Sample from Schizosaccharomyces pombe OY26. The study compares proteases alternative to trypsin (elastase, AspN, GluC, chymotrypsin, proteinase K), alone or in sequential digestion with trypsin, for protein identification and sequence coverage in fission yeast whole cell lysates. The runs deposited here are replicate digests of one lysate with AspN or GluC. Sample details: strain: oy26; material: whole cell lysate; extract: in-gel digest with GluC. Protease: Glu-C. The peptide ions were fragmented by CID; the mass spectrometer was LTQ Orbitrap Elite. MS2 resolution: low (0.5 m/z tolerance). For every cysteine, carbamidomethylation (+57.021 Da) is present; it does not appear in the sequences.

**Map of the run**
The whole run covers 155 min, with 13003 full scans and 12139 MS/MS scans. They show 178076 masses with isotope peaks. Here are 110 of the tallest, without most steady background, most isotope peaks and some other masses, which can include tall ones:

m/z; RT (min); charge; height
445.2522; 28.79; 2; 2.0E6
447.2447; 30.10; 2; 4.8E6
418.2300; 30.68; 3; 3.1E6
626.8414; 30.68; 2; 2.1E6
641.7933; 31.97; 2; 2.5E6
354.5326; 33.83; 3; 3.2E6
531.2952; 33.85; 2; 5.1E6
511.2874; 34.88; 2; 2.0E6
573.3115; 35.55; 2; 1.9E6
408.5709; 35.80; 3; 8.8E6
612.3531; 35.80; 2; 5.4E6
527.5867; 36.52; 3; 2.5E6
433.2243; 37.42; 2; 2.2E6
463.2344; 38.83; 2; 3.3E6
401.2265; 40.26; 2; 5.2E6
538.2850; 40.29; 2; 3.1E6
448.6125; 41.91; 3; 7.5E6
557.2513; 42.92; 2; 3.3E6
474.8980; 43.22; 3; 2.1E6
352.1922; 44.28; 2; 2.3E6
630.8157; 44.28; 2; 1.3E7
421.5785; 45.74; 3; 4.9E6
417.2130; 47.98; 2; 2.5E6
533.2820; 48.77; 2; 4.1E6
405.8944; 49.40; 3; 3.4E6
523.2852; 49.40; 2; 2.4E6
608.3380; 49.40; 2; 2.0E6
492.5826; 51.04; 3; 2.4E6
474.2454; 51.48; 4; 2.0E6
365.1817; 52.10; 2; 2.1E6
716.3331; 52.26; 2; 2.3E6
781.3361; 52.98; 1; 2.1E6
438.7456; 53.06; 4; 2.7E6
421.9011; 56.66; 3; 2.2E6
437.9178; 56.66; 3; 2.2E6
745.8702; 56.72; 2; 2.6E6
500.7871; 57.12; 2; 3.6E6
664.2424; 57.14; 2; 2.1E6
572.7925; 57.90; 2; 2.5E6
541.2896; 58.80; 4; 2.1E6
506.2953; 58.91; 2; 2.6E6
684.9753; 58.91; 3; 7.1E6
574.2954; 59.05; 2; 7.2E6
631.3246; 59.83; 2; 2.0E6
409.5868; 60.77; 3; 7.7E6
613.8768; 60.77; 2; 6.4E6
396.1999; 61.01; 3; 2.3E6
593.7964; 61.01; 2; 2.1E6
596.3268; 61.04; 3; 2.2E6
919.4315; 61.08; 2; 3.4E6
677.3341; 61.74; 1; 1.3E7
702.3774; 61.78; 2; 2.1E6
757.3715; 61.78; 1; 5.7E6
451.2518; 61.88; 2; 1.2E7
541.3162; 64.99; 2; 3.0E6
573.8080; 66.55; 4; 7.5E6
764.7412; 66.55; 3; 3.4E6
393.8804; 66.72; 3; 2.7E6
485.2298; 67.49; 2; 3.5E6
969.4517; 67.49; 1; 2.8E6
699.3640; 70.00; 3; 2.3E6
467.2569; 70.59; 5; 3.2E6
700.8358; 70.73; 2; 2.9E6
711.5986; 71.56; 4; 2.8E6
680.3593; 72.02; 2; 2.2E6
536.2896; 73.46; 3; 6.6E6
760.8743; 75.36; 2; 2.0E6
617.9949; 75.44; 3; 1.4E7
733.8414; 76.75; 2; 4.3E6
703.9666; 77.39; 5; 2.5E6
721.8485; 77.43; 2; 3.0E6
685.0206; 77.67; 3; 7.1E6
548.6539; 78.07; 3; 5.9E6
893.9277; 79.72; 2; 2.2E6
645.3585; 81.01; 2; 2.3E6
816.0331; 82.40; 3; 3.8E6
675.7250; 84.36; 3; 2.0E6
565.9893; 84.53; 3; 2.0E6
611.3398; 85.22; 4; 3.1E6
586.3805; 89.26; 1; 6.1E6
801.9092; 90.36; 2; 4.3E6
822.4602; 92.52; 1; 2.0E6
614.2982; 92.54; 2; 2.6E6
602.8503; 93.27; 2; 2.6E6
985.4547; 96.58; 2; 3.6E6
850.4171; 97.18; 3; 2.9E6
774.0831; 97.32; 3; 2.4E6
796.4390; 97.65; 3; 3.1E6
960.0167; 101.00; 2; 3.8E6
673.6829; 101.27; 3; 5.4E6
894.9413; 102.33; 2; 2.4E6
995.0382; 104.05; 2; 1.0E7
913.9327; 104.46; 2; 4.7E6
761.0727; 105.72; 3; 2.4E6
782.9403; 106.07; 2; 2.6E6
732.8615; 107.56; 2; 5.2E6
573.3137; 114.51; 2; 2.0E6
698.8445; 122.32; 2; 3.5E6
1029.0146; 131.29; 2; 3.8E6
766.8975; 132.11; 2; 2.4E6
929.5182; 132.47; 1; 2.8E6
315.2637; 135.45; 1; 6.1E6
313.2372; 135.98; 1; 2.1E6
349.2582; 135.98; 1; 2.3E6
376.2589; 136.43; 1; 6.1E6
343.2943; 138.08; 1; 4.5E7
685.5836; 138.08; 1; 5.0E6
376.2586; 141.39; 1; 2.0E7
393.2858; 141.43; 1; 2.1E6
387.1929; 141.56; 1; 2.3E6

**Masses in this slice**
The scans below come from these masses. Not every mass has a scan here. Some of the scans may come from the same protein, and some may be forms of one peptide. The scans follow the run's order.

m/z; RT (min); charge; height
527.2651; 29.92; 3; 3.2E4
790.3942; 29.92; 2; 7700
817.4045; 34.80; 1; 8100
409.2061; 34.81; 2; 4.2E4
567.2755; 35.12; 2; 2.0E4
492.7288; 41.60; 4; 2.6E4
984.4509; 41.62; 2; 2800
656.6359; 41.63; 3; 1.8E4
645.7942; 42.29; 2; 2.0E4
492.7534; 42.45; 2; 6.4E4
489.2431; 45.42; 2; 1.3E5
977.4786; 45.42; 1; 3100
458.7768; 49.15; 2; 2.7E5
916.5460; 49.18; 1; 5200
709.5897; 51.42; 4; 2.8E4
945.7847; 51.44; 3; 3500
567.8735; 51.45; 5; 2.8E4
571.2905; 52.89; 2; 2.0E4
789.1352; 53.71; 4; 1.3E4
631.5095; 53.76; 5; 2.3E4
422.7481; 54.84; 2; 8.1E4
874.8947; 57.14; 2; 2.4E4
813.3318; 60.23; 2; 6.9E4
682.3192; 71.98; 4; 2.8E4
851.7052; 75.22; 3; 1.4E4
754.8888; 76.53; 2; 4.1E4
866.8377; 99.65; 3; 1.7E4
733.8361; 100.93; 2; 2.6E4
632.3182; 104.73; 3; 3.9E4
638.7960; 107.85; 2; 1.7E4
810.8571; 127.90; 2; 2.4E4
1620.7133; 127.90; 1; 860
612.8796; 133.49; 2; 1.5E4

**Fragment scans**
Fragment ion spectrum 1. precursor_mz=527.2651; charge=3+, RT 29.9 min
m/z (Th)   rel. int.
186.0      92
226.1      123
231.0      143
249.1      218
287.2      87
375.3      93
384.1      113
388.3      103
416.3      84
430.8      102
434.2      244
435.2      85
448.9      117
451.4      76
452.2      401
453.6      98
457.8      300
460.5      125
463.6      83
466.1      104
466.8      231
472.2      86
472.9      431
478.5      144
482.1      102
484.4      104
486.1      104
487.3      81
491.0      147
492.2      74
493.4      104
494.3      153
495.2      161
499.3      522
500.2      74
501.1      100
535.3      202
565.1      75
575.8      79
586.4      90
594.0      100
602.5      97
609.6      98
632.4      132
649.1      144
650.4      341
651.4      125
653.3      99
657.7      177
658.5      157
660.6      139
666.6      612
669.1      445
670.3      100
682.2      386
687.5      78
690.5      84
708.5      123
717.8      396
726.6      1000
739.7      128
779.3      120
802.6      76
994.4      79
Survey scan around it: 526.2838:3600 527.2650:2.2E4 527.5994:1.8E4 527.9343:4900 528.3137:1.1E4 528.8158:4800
Peak assignments: {"226.1": "b2-H2O", "231.0": "y2-H2O", "249.1": "y2", "416.3": "y4-H2O", "434.2": "y4", "435.2": "y4 M+1", "535.3": "y5", "586.4": "b5", "602.5": "b11²⁺", "632.4": "y6-H2O", "650.4": "y6", "651.4": "y6 M+1", "666.6": "b12²⁺", "669.1": "y12²⁺", "687.5": "b6", "726.6": "y13²⁺", "779.3": "y7", "994.4": "y9"}
Sequence: KDTKITNEDTGKTE
Confidence in the match: very high
Could also be: none close
Source protein: CUE domain-containing protein 5 (SPBC16E9.02c, O14319)

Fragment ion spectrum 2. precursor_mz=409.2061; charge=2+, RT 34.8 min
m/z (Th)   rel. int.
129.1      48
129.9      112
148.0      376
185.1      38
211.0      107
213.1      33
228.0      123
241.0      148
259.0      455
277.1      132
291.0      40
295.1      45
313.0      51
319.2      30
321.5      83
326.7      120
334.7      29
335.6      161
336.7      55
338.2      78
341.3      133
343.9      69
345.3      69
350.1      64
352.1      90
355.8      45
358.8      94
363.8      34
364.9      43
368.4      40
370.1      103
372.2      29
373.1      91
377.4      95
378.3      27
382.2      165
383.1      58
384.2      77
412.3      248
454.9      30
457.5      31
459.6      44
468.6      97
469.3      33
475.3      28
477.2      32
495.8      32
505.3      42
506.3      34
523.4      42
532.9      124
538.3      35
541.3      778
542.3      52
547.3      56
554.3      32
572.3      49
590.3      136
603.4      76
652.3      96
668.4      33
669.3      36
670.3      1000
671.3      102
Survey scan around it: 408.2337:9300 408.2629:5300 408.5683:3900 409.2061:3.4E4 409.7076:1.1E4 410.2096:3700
Peak assignments: {"148.0": "y1", "228.0": "b2", "277.1": "y2", "341.3": "b3", "384.2": "a4", "412.3": "b4", "477.2": "y4", "541.3": "b5", "542.3": "b5 M+1", "572.3": "y5-H2O", "590.3": "y5", "652.3": "b6-H2O", "670.3": "b6", "671.3": "b6 M+1"}
Sequence: ARIAEEE
Confidence in the match: high
Could also be: none close
Source protein: Eukaryotic translation initiation factor 5B (SPAC56F8.03, Q10251)

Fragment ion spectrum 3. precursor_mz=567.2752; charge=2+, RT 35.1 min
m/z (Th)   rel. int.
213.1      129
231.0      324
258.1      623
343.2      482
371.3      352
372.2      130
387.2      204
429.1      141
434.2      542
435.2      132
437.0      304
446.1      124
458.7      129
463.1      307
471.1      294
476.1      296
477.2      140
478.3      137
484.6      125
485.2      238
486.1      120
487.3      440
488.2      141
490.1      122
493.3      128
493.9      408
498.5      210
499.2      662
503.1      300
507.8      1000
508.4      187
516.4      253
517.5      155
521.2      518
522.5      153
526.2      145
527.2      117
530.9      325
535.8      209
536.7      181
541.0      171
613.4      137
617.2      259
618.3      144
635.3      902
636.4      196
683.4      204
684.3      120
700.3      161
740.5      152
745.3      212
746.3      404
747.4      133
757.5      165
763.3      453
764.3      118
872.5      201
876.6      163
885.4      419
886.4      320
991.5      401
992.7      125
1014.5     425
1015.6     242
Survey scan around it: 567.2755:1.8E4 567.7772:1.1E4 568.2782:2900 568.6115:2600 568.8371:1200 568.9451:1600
Peak assignments: {"258.1": "b3", "343.2": "a4", "434.2": "y4", "435.2": "y4 M+1", "499.2": "b5", "507.8": "b10²⁺", "521.2": "y5", "613.4": "b6", "635.3": "y6", "636.4": "y6 M+1", "700.3": "b7", "745.3": "y7-H2O", "757.5": "b8", "763.3": "y7", "764.3": "y7 M+1", "885.4": "b9", "991.5": "y9", "1014.5": "b10", "1015.6": "b10 M+1"}
Sequence: AADLQNSGKET
Confidence in the match: very high
Could also be: none close
Source protein: CUE domain-containing protein 5 (SPBC16E9.02c, O14319)

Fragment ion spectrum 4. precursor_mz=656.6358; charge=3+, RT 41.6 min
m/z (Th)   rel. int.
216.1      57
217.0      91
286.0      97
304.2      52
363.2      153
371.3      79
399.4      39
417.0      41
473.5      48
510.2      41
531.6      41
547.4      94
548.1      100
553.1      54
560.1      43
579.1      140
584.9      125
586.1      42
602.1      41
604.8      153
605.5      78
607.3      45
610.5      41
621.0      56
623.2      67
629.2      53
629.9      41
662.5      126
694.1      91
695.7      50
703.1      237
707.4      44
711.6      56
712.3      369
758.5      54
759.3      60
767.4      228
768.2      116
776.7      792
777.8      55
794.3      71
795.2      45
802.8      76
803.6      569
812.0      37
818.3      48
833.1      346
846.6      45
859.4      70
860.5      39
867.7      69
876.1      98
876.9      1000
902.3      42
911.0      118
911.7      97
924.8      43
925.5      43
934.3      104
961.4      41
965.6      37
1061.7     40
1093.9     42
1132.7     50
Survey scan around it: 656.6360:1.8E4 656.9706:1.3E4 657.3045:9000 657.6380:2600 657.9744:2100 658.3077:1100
Peak assignments: {"217.0": "b2", "286.0": "b3-H2O", "304.2": "b3", "363.2": "y3", "417.0": "b4", "547.4": "y9²⁺", "579.1": "y5", "584.9": "y15³⁺", "604.8": "y10²⁺", "662.5": "y11²⁺", "703.1": "y12-H2O²⁺ or y12-NH3²⁺", "707.4": "y6", "712.3": "y12²⁺", "767.4": "y13-H2O²⁺", "776.7": "y13²⁺", "803.6": "b14²⁺", "818.3": "y7-H2O", "833.1": "y14²⁺", "876.9": "y15²⁺", "911.0": "b16²⁺", "934.3": "y16²⁺", "965.6": "y8"}
Sequence: TDSIEVDDKEEKTDSKE
Confidence in the match: very high
Could also be: none close
Source protein: CUE domain-containing protein 5 (SPBC16E9.02c, O14319)

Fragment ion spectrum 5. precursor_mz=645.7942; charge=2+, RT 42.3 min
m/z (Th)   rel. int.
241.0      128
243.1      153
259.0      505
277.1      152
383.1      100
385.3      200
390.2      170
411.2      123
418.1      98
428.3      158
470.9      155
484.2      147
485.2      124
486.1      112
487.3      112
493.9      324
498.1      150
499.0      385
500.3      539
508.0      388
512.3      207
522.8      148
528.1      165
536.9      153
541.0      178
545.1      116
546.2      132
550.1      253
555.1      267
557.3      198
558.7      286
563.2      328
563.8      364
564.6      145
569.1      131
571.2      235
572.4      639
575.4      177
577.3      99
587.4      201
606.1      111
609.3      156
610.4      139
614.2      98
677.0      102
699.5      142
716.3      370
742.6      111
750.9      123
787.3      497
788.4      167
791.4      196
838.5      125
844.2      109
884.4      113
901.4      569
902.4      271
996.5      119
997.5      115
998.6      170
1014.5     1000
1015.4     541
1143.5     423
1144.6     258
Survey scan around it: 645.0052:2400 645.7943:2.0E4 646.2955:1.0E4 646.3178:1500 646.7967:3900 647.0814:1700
Peak assignments: {"277.1": "y2", "385.3": "b4", "390.2": "y3", "500.3": "b5", "508.0": "b10²⁺", "557.3": "y5-H2O", "572.4": "b11²⁺", "575.4": "y5", "587.4": "b6", "716.3": "b7", "787.3": "b8", "788.4": "b8 M+1", "791.4": "y7", "884.4": "b9-NH3", "901.4": "b9", "902.4": "b9 M+1", "996.5": "b10-H2O", "1014.5": "b10", "1015.4": "b10 M+1", "1143.5": "b11", "1144.6": "b11 M+1"}
Sequence: AKNADSEANLEE
Confidence in the match: very high
Could also be: none close
Source protein: CUE domain-containing protein 5 (SPBC16E9.02c, O14319)

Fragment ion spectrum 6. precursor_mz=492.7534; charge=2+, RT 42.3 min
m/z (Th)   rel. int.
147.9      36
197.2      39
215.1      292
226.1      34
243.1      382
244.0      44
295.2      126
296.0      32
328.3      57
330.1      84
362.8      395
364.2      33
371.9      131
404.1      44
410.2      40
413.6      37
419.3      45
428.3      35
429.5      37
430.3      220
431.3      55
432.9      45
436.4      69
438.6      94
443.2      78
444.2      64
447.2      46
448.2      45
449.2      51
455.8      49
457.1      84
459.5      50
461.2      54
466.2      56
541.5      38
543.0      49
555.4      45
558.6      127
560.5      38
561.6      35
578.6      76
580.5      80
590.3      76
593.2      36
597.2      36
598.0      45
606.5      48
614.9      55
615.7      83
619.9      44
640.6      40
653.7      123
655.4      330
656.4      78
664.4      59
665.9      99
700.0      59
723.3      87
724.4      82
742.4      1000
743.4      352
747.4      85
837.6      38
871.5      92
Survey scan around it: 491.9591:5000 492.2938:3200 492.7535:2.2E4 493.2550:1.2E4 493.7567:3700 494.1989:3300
Peak assignments: {"215.1": "a2", "243.1": "b2", "328.3": "y6²⁺", "330.1": "b3", "362.8": "y7-H2O²⁺", "371.9": "y7²⁺", "430.3": "y4", "431.3": "y4 M+1", "555.4": "b5", "655.4": "y6", "656.4": "y6 M+1", "742.4": "y7", "743.4": "y7 M+1", "837.6": "b8", "871.5": "y8"}
Sequence: LESPQGPKE
Confidence in the match: low
Could also be: IESPQGPKE [low]
These differ only by I and L, which have the same mass.
Source protein: Eukaryotic translation initiation factor 5B (SPAC56F8.03, Q10251)

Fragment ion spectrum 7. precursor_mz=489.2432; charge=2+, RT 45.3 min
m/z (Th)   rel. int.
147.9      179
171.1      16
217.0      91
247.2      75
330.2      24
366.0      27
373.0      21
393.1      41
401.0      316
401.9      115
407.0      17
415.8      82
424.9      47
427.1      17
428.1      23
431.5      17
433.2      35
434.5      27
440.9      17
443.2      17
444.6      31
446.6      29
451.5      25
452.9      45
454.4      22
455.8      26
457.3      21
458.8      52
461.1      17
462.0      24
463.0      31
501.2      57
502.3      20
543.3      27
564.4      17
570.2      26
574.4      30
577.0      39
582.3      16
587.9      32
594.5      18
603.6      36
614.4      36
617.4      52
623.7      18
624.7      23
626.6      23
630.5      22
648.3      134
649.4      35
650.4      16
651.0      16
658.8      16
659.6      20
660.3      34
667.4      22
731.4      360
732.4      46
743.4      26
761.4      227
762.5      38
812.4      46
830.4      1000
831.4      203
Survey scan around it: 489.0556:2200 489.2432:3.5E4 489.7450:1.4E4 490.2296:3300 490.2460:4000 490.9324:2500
Peak assignments: {"147.9": "y1", "217.0": "b2", "247.2": "y2", "330.2": "b3", "415.8": "b8²⁺", "433.2": "y4", "648.3": "y6", "649.4": "y6 M+1", "660.3": "b6", "731.4": "b7", "732.4": "b7 M+1", "743.4": "y7-H2O", "761.4": "y7", "762.5": "y7 M+1", "812.4": "b8-H2O", "830.4": "b8", "831.4": "b8 M+1"}
Sequence: TDIKSDAVE
Confidence in the match: high
Could also be: none close
Source protein: Eukaryotic translation initiation factor 5B (SPAC56F8.03, Q10251)

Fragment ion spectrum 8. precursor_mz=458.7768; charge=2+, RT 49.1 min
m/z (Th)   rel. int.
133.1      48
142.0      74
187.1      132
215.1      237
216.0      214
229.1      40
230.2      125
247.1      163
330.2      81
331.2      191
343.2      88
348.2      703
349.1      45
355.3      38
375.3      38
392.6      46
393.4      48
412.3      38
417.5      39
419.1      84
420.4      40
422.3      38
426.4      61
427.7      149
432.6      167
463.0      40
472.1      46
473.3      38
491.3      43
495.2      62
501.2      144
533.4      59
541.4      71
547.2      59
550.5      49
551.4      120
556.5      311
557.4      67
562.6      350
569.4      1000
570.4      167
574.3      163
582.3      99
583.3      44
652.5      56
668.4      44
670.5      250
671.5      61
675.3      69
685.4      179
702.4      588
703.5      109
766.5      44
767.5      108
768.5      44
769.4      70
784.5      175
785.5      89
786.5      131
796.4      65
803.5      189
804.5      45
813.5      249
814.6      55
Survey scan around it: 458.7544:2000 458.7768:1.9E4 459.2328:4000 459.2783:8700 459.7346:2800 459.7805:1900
Peak assignments: {"133.1": "y1", "187.1": "a2", "215.1": "b2", "229.1": "y2-H2O", "247.1": "y2", "330.2": "y3-H2O", "331.2": "y3-NH3", "343.2": "b3", "348.2": "y3", "541.4": "a5", "551.4": "b5-H2O", "569.4": "b5", "570.4": "b5 M+1", "574.3": "y5", "652.5": "b6-H2O", "670.5": "b6", "671.5": "b6 M+1", "685.4": "y6-NH3", "702.4": "y6", "703.5": "y6 M+1", "766.5": "b7-H2O", "767.5": "b7-NH3", "768.5": "b7-NH3 M+1", "784.5": "b7", "785.5": "b7 M+1", "786.5": "y7-NH3", "803.5": "y7", "804.5": "y7 M+1"}
Sequence: LTKIITNN
Confidence in the match: very high
Could also be: none close
Source protein: Uncharacterized protein C12C2.04 (SPBC12C2.04, Q09745)

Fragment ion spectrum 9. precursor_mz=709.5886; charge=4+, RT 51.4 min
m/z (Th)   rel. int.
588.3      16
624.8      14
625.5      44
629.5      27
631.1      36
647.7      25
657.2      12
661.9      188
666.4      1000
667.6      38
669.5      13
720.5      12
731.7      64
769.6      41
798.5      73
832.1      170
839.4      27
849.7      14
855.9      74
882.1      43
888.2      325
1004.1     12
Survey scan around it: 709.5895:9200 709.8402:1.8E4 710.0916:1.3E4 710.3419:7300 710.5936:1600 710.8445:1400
Peak assignments: {"631.1": "y16³⁺", "832.1": "y22³⁺", "888.2": "y24³⁺"}
Sequence: SSPATSISVDEPQKDSKDDSEKVEKE
Confidence in the match: high
Could also be: none close
Source protein: Eukaryotic translation initiation factor 5B (SPAC56F8.03, Q10251)

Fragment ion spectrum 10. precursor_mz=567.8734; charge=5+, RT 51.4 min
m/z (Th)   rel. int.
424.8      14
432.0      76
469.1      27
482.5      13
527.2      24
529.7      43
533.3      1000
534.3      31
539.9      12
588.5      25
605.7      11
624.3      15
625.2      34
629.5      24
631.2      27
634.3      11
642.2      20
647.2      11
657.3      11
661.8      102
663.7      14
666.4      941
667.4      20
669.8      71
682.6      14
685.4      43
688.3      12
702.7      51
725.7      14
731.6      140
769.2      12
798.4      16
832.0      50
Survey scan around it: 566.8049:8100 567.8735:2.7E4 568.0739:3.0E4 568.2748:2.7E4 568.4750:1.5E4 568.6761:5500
Peak assignments: {"731.6": "y19³⁺"}
Sequence: SSPATSISVDEPQKDSKDDSEKVEKE
Confidence in the match: high
Could also be: none close
Source protein: Eukaryotic translation initiation factor 5B (SPAC56F8.03, Q10251)

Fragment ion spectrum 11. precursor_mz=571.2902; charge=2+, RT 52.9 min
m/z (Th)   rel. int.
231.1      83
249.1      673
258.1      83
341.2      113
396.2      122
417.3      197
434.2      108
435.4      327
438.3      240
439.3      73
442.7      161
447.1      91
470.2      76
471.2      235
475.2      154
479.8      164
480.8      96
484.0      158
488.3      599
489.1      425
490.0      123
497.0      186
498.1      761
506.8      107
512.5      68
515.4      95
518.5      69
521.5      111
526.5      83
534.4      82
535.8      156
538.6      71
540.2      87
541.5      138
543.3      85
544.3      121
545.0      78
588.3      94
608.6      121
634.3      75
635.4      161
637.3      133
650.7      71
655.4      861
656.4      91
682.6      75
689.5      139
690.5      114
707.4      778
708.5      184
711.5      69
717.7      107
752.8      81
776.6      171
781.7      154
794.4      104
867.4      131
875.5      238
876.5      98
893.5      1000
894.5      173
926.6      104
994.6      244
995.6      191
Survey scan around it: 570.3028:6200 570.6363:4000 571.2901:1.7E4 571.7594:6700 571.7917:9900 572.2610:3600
Peak assignments: {"231.1": "y2-H2O", "249.1": "y2", "417.3": "a4 or y4-H2O", "435.4": "y4", "498.1": "b9²⁺", "534.4": "y5", "707.4": "b6", "708.5": "b6 M+1", "794.4": "b7", "875.5": "b8-H2O", "893.5": "b8", "894.5": "b8 M+1", "926.6": "y8", "994.6": "b9", "995.6": "b9 M+1"}
Sequence: NTKTYVSVTE
Confidence in the match: very high
Could also be: none close
Source protein: Uncharacterized protein C12C2.04 (SPBC12C2.04, Q09745)

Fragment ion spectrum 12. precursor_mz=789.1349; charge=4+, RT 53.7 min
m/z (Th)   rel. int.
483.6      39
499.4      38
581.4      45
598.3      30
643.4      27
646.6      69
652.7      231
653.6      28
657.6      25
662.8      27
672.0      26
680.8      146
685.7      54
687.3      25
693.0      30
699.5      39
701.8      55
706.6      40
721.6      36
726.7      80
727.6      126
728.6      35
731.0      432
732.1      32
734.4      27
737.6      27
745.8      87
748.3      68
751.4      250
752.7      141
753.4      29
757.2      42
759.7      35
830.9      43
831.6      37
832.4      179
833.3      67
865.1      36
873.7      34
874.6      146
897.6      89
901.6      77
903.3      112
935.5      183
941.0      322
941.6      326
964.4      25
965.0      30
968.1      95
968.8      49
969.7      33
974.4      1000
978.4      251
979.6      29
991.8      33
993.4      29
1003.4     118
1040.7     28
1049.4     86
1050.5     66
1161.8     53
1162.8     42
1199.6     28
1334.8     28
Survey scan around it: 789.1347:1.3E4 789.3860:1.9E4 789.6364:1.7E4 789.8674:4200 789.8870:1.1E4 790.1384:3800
Peak assignments: {"581.4": "b5", "652.7": "b17³⁺", "727.6": "b19³⁺", "751.4": "b20³⁺", "832.4": "y8", "833.3": "y8 M+1", "903.3": "y9", "935.5": "b8-H2O", "941.0": "b26³⁺", "974.4": "y10", "978.4": "b17²⁺", "993.4": "y19²⁺", "1199.6": "y12"}
Sequence: HSIKDKEDSKTDKVDDIPQAAPAESNVSE
Confidence in the match: high
Could also be: none close
Source protein: Eukaryotic translation initiation factor 5B (SPAC56F8.03, Q10251)

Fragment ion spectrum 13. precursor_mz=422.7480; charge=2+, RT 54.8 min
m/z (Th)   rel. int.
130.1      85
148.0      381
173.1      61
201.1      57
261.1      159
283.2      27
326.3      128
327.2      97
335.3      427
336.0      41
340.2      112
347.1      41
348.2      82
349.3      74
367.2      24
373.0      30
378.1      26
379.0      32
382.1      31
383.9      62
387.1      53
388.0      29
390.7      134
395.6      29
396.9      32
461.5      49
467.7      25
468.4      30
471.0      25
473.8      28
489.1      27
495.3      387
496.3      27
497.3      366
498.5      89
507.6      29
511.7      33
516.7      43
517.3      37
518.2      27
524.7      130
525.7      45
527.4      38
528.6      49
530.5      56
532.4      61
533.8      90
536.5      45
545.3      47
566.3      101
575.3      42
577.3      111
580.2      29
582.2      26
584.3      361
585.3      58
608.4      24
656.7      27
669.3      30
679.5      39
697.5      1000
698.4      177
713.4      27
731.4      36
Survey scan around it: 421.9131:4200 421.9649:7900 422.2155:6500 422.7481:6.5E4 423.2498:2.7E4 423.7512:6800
Peak assignments: {"130.1": "y1-H2O", "148.0": "y1", "261.1": "y2", "327.2": "b3", "348.2": "y3", "497.3": "b5", "498.5": "b5 M+1", "566.3": "b6-H2O", "584.3": "b6", "585.3": "b6 M+1", "679.5": "b7-H2O", "697.5": "b7", "698.4": "b7 M+1", "713.4": "y7-H2O", "731.4": "y7"}
Sequence: LGRVASLE
Confidence in the match: high
Could also be: none close
Source protein: Eukaryotic translation initiation factor 5B (SPAC56F8.03, Q10251)

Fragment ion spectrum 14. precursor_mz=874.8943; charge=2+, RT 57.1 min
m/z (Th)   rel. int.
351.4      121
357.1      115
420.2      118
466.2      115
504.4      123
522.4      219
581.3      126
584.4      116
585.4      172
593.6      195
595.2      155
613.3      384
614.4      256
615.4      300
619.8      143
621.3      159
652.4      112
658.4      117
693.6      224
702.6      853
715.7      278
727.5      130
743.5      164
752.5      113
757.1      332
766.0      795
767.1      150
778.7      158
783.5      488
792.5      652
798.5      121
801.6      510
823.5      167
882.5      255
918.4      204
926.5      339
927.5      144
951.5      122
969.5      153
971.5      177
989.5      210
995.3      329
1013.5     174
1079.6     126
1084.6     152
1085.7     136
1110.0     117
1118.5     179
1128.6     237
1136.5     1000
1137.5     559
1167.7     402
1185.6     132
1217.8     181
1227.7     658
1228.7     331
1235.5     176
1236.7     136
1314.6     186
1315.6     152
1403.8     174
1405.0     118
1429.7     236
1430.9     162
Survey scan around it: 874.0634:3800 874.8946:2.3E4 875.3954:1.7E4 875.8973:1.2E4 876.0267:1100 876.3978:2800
Peak assignments: {"522.4": "y5", "585.4": "a6", "595.2": "b6-H2O", "613.3": "b6", "621.3": "y6", "652.4": "b7-H2O", "702.6": "y15²⁺", "766.0": "b16²⁺", "798.5": "b8", "801.6": "b17²⁺", "926.5": "b10", "927.5": "b10 M+1", "951.5": "y10", "1013.5": "b11", "1079.6": "y11", "1118.5": "y12-H2O", "1128.6": "b12", "1136.5": "y12", "1137.5": "y12 M+1", "1227.7": "b13", "1228.7": "b13 M+1", "1235.5": "y13", "1236.7": "y13 M+1", "1314.6": "b14", "1315.6": "b14 M+1", "1403.8": "y15", "1405.0": "y15 M+1", "1429.7": "b15", "1430.9": "b15 M+1"}
Sequence: TDEPAVGKGASDVSDTAE
Confidence in the match: very high
Could also be: none close
Source protein: CUE domain-containing protein 5 (SPBC16E9.02c, O14319)

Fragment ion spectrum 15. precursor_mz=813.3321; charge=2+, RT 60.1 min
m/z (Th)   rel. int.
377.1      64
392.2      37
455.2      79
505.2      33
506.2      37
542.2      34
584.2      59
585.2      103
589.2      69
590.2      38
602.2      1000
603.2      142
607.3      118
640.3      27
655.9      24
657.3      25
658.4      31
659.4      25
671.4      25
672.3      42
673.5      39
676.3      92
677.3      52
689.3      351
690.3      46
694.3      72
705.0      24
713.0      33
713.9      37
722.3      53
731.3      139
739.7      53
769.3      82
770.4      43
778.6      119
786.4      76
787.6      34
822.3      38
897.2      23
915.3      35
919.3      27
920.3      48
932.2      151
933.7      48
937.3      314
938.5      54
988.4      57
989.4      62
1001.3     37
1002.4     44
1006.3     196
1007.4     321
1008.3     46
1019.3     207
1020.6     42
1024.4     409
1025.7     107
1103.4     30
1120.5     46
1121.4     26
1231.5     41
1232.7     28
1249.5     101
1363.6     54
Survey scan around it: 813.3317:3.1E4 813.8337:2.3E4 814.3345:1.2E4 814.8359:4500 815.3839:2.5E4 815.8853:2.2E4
Peak assignments: {"377.1": "y3", "392.2": "b3", "505.2": "y4", "506.2": "b4", "584.2": "y5-H2O", "585.2": "y5-NH3", "589.2": "b5-H2O", "602.2": "y5", "603.2": "y5 M+1", "607.3": "b5", "672.3": "y6-NH3", "676.3": "b6-H2O", "689.3": "y6", "690.3": "y6 M+1", "694.3": "b6", "822.3": "b7", "915.3": "y8-NH3", "919.3": "b8-H2O", "920.3": "b8-NH3", "932.2": "y8", "937.3": "b8", "938.5": "b8 M+1", "1001.3": "y9-H2O", "1002.4": "y9-NH3", "1006.3": "b9-H2O", "1007.4": "b9-NH3", "1008.3": "b9-NH3 M+1", "1019.3": "y9", "1024.4": "b9", "1120.5": "y10", "1121.4": "b10", "1231.5": "b11-H2O", "1232.7": "b11-H2O M+1", "1249.5": "b11", "1363.6": "b12"}
Sequence: YLDNTSQDSPQNDE
Confidence in the match: very high
Could also be: none close
Source protein: Eukaryotic translation initiation factor 5B (SPAC56F8.03, Q10251)

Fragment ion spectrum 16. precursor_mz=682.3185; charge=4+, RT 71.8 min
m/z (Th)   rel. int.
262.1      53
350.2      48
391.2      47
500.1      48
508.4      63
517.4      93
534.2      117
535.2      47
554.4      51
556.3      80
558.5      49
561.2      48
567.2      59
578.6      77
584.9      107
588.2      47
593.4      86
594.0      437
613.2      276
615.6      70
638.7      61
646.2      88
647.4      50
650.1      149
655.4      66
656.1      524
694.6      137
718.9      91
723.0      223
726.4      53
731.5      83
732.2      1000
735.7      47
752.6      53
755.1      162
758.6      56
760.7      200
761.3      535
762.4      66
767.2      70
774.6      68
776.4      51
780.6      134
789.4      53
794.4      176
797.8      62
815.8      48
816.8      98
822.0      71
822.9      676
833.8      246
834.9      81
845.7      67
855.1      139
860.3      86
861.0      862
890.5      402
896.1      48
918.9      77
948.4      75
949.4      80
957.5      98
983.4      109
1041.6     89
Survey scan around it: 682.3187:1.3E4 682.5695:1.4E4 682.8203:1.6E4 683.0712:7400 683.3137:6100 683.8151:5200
Peak assignments: {"262.1": "y2", "534.2": "y5", "535.2": "y5 M+1", "556.3": "b15³⁺", "594.0": "b16³⁺", "656.1": "b18³⁺", "732.2": "b20³⁺", "833.8": "b15²⁺", "948.4": "y9", "983.4": "b18²⁺"}
Sequence: GKKGKKSGYADWEDDLGEDISGQNE
Confidence in the match: high
Could also be: none close
Source protein: Eukaryotic translation initiation factor 5B (SPAC56F8.03, Q10251)

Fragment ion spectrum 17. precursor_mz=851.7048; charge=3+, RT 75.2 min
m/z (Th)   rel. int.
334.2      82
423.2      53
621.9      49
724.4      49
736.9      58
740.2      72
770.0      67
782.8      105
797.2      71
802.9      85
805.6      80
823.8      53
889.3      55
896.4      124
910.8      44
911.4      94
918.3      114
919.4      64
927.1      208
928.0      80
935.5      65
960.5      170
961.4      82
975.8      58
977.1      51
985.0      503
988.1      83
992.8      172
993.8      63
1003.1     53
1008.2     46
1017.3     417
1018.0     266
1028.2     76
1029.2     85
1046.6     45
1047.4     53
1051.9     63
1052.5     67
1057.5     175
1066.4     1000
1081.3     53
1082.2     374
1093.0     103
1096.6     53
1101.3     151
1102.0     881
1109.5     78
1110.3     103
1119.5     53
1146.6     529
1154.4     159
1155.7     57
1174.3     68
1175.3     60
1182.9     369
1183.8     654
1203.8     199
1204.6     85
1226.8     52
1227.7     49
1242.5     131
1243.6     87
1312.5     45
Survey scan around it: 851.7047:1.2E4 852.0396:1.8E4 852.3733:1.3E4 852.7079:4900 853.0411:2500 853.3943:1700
Peak assignments: {"334.2": "b3-H2O", "423.2": "b4", "621.9": "y10²⁺", "736.9": "y12²⁺", "802.9": "b21³⁺", "805.6": "y13²⁺", "896.4": "b16²⁺", "918.3": "y7", "919.4": "y7 M+1", "927.1": "y16²⁺", "960.5": "b17²⁺", "1017.3": "b18²⁺", "1046.6": "y8", "1066.4": "y18²⁺", "1093.0": "y19-NH3²⁺ or y19-H2O²⁺", "1101.3": "y19²⁺", "1182.9": "y20²⁺", "1203.8": "b21²⁺", "1226.8": "y21²⁺", "1242.5": "y10", "1243.6": "y10 M+1"}
Sequence: TSYAYDTAAHDDPVQRQLEEDE
Confidence in the match: very high
Could also be: none close
Source protein: CUE domain-containing protein 5 (SPBC16E9.02c, O14319)

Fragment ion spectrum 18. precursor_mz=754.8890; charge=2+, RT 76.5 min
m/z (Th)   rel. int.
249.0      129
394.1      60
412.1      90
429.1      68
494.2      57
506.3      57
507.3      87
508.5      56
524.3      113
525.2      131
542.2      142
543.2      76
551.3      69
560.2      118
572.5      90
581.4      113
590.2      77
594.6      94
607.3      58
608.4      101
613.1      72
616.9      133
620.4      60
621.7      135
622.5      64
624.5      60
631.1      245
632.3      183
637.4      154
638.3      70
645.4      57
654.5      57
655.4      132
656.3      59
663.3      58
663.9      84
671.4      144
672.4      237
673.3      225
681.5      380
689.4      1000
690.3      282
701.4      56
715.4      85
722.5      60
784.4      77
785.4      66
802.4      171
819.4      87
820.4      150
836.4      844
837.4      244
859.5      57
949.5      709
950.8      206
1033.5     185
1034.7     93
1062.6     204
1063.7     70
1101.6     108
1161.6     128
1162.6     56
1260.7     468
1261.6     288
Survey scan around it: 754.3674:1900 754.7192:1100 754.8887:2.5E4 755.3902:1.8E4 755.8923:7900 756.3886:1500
Peak assignments: {"249.0": "y2", "429.1": "b5-H2O", "542.2": "b6-H2O", "560.2": "b6", "581.4": "b11²⁺", "645.4": "a7", "655.4": "b7-H2O", "671.4": "y6-H2O", "681.5": "b13²⁺", "689.4": "y6", "690.3": "y6 M+1", "802.4": "b8-H2O", "819.4": "y7-NH3", "820.4": "b8", "836.4": "y7", "837.4": "y7 M+1", "859.5": "b9-H2O", "949.5": "y8", "1033.5": "b10", "1034.7": "b10 M+1", "1062.6": "y9", "1063.7": "y9 M+1", "1161.6": "b11", "1162.6": "b11 M+1", "1260.7": "b12", "1261.6": "b12 M+1"}
Sequence: SSGSQILFGRQVTE
Confidence in the match: very high
Could also be: none close
Source protein: Eukaryotic translation initiation factor 5B (SPAC56F8.03, Q10251)

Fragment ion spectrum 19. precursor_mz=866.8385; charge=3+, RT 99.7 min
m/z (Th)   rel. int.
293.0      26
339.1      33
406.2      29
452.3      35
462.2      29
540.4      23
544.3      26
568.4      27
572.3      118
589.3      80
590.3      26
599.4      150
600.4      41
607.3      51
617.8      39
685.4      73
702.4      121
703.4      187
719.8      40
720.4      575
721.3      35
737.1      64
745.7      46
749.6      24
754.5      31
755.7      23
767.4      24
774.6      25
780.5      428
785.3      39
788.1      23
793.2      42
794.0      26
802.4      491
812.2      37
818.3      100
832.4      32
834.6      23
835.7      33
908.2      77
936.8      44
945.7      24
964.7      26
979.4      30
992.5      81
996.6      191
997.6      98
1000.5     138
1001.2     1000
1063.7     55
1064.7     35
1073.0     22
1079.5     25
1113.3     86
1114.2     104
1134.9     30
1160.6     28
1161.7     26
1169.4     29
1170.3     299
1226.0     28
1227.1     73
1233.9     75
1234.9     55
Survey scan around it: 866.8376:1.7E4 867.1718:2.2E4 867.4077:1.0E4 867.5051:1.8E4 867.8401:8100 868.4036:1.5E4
Peak assignments: {"599.4": "y5", "600.4": "y5 M+1", "745.7": "b14²⁺", "754.5": "b7", "767.4": "y7-H2O", "780.5": "b22³⁺", "802.4": "b15²⁺", "818.3": "y15²⁺", "834.6": "b8-NH3", "964.7": "b9", "996.6": "y9", "997.6": "y9 M+1", "1000.5": "b19²⁺", "1063.7": "b10", "1064.7": "b10 M+1", "1113.3": "b21²⁺", "1134.9": "b11", "1233.9": "b12", "1234.9": "b12 M+1"}
Sequence: GVLRINTPIVAVKQLPNGEPQIIE
Confidence in the match: very high
Could also be: none close
Source protein: Eukaryotic translation initiation factor 5B (SPAC56F8.03, Q10251)

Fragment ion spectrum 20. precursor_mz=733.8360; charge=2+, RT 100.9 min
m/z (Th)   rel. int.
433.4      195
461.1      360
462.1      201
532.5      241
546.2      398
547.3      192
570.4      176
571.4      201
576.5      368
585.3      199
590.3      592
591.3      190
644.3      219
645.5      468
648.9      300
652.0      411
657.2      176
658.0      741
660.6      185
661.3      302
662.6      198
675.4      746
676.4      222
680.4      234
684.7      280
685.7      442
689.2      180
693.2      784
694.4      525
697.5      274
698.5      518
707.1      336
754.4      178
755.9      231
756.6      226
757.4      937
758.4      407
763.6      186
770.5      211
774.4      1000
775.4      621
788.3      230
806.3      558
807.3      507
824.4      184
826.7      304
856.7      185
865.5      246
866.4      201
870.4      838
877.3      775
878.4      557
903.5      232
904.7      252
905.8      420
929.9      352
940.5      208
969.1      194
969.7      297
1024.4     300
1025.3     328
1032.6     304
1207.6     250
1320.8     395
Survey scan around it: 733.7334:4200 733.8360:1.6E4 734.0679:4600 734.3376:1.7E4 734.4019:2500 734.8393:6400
Peak assignments: {"590.3": "b6", "591.3": "b6 M+1", "644.3": "b7-NH3", "661.3": "b7", "693.2": "y6", "774.4": "b8", "775.4": "b8 M+1", "788.3": "y7-H2O", "806.3": "y7", "877.3": "y8", "878.4": "y8 M+1", "1024.4": "y9"}
Sequence: VANSAFALDDSDLE
Confidence in the match: high
Could also be: none close
Source protein: CUE domain-containing protein 5 (SPBC16E9.02c, O14319)

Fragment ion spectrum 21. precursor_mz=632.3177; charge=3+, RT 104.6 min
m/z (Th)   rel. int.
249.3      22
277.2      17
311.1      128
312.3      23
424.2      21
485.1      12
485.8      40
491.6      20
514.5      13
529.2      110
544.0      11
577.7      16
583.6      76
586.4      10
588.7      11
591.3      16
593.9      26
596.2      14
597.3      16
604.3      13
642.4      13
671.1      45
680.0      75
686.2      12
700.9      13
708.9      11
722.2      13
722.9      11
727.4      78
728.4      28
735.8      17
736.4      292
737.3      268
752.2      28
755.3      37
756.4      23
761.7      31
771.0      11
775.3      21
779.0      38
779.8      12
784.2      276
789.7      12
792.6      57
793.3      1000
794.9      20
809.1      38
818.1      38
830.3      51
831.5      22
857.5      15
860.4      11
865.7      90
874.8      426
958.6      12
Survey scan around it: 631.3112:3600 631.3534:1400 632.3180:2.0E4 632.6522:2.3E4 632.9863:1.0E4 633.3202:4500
Peak assignments: nothing assigned
Sequence: unknown

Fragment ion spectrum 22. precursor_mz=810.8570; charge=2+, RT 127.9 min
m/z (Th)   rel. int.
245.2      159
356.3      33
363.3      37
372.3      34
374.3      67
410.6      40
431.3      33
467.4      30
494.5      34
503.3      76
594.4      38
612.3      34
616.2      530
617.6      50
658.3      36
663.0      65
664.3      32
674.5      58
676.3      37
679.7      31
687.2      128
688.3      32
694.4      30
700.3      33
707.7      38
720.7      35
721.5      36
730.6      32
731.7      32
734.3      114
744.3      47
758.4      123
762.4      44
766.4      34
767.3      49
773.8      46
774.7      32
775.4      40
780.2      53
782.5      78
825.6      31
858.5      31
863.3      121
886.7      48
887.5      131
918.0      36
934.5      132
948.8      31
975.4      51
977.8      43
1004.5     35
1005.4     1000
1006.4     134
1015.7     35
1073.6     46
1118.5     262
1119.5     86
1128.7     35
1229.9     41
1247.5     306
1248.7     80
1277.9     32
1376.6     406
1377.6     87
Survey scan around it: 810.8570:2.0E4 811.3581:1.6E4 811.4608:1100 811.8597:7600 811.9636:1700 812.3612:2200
Peak assignments: {"245.2": "y2", "356.3": "y3-H2O", "374.3": "y3", "503.3": "y4", "616.2": "y5", "687.2": "y6", "688.3": "y6 M+1", "734.3": "b6", "758.4": "y7", "863.3": "b7", "887.5": "y8", "934.5": "b8", "1005.4": "b9", "1006.4": "b9 M+1", "1073.6": "y9", "1118.5": "b10", "1119.5": "b10 M+1", "1247.5": "b11", "1248.7": "b11 M+1", "1376.6": "b12", "1377.6": "b12 M+1"}
Sequence: AVFDDWEAALEEPE
Confidence in the match: very high
Could also be: none close
Source protein: Eukaryotic translation initiation factor 5B (SPAC56F8.03, Q10251)

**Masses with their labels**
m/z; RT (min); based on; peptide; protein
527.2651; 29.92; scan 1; KDTKITNEDTGKTE; SPBC16E9.02c
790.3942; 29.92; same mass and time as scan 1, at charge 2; KDTKITNEDTGKTE; SPBC16E9.02c
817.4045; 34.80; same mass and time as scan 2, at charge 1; ARIAEEE; SPAC56F8.03
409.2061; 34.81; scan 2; ARIAEEE; SPAC56F8.03
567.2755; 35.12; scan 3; AADLQNSGKET; SPBC16E9.02c
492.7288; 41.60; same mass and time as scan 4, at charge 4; TDSIEVDDKEEKTDSKE; SPBC16E9.02c
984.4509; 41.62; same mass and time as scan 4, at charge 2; TDSIEVDDKEEKTDSKE; SPBC16E9.02c
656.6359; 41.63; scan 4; TDSIEVDDKEEKTDSKE; SPBC16E9.02c
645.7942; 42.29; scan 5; AKNADSEANLEE; SPBC16E9.02c
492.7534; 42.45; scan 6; LESPQGPKE (I or L uncertain); SPAC56F8.03
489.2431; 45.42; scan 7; TDIKSDAVE; SPAC56F8.03
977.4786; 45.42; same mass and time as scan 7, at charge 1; TDIKSDAVE; SPAC56F8.03
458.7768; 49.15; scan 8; LTKIITNN; SPBC12C2.04
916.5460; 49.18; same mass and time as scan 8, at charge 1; LTKIITNN; SPBC12C2.04
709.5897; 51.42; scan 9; SSPATSISVDEPQKDSKDDSEKVEKE; SPAC56F8.03
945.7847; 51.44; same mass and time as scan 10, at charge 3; SSPATSISVDEPQKDSKDDSEKVEKE; SPAC56F8.03
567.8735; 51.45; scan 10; SSPATSISVDEPQKDSKDDSEKVEKE; SPAC56F8.03
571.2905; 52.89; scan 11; NTKTYVSVTE; SPBC12C2.04
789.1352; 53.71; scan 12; HSIKDKEDSKTDKVDDIPQAAPAESNVSE; SPAC56F8.03
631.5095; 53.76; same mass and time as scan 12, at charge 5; HSIKDKEDSKTDKVDDIPQAAPAESNVSE; SPAC56F8.03
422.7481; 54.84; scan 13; LGRVASLE; SPAC56F8.03
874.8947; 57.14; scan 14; TDEPAVGKGASDVSDTAE; SPBC16E9.02c
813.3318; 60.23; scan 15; YLDNTSQDSPQNDE; SPAC56F8.03
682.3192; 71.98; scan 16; GKKGKKSGYADWEDDLGEDISGQNE; SPAC56F8.03
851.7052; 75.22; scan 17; TSYAYDTAAHDDPVQRQLEEDE; SPBC16E9.02c
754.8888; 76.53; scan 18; SSGSQILFGRQVTE; SPAC56F8.03
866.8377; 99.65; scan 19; GVLRINTPIVAVKQLPNGEPQIIE; SPAC56F8.03
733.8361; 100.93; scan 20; VANSAFALDDSDLE; SPBC16E9.02c
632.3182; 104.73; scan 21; no label; -
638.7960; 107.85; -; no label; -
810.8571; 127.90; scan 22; AVFDDWEAALEEPE; SPAC56F8.03
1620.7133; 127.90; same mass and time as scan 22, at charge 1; AVFDDWEAALEEPE; SPAC56F8.03
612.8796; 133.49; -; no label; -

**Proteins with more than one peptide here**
- Scans 1, 3, 4, 5, 14, 17 and 20: 7 peptides of CUE domain-containing protein 5 (SPBC16E9.02c, O14319). These scans cover residues 72-93, 293-306, 381-398, 405-416, 442-455, 499-515 and 559-569 of its 569 residues.
- Scans 2, 6, 7, 9, 10, 12, 13, 15, 16, 18, 19 and 22: 11 peptides of Eukaryotic translation initiation factor 5B (SPAC56F8.03, Q10251). These scans cover residues 2-40, 80-88, 272-278, 375-400, 415-428, 442-479, 968-999 and 1023-1036 of its 1079 residues.
- Scans 8 and 11: 2 peptides of Uncharacterized protein C12C2.04 (SPBC12C2.04, Q09745). These scans cover residues 78-87 and 377-384 of its 384 residues.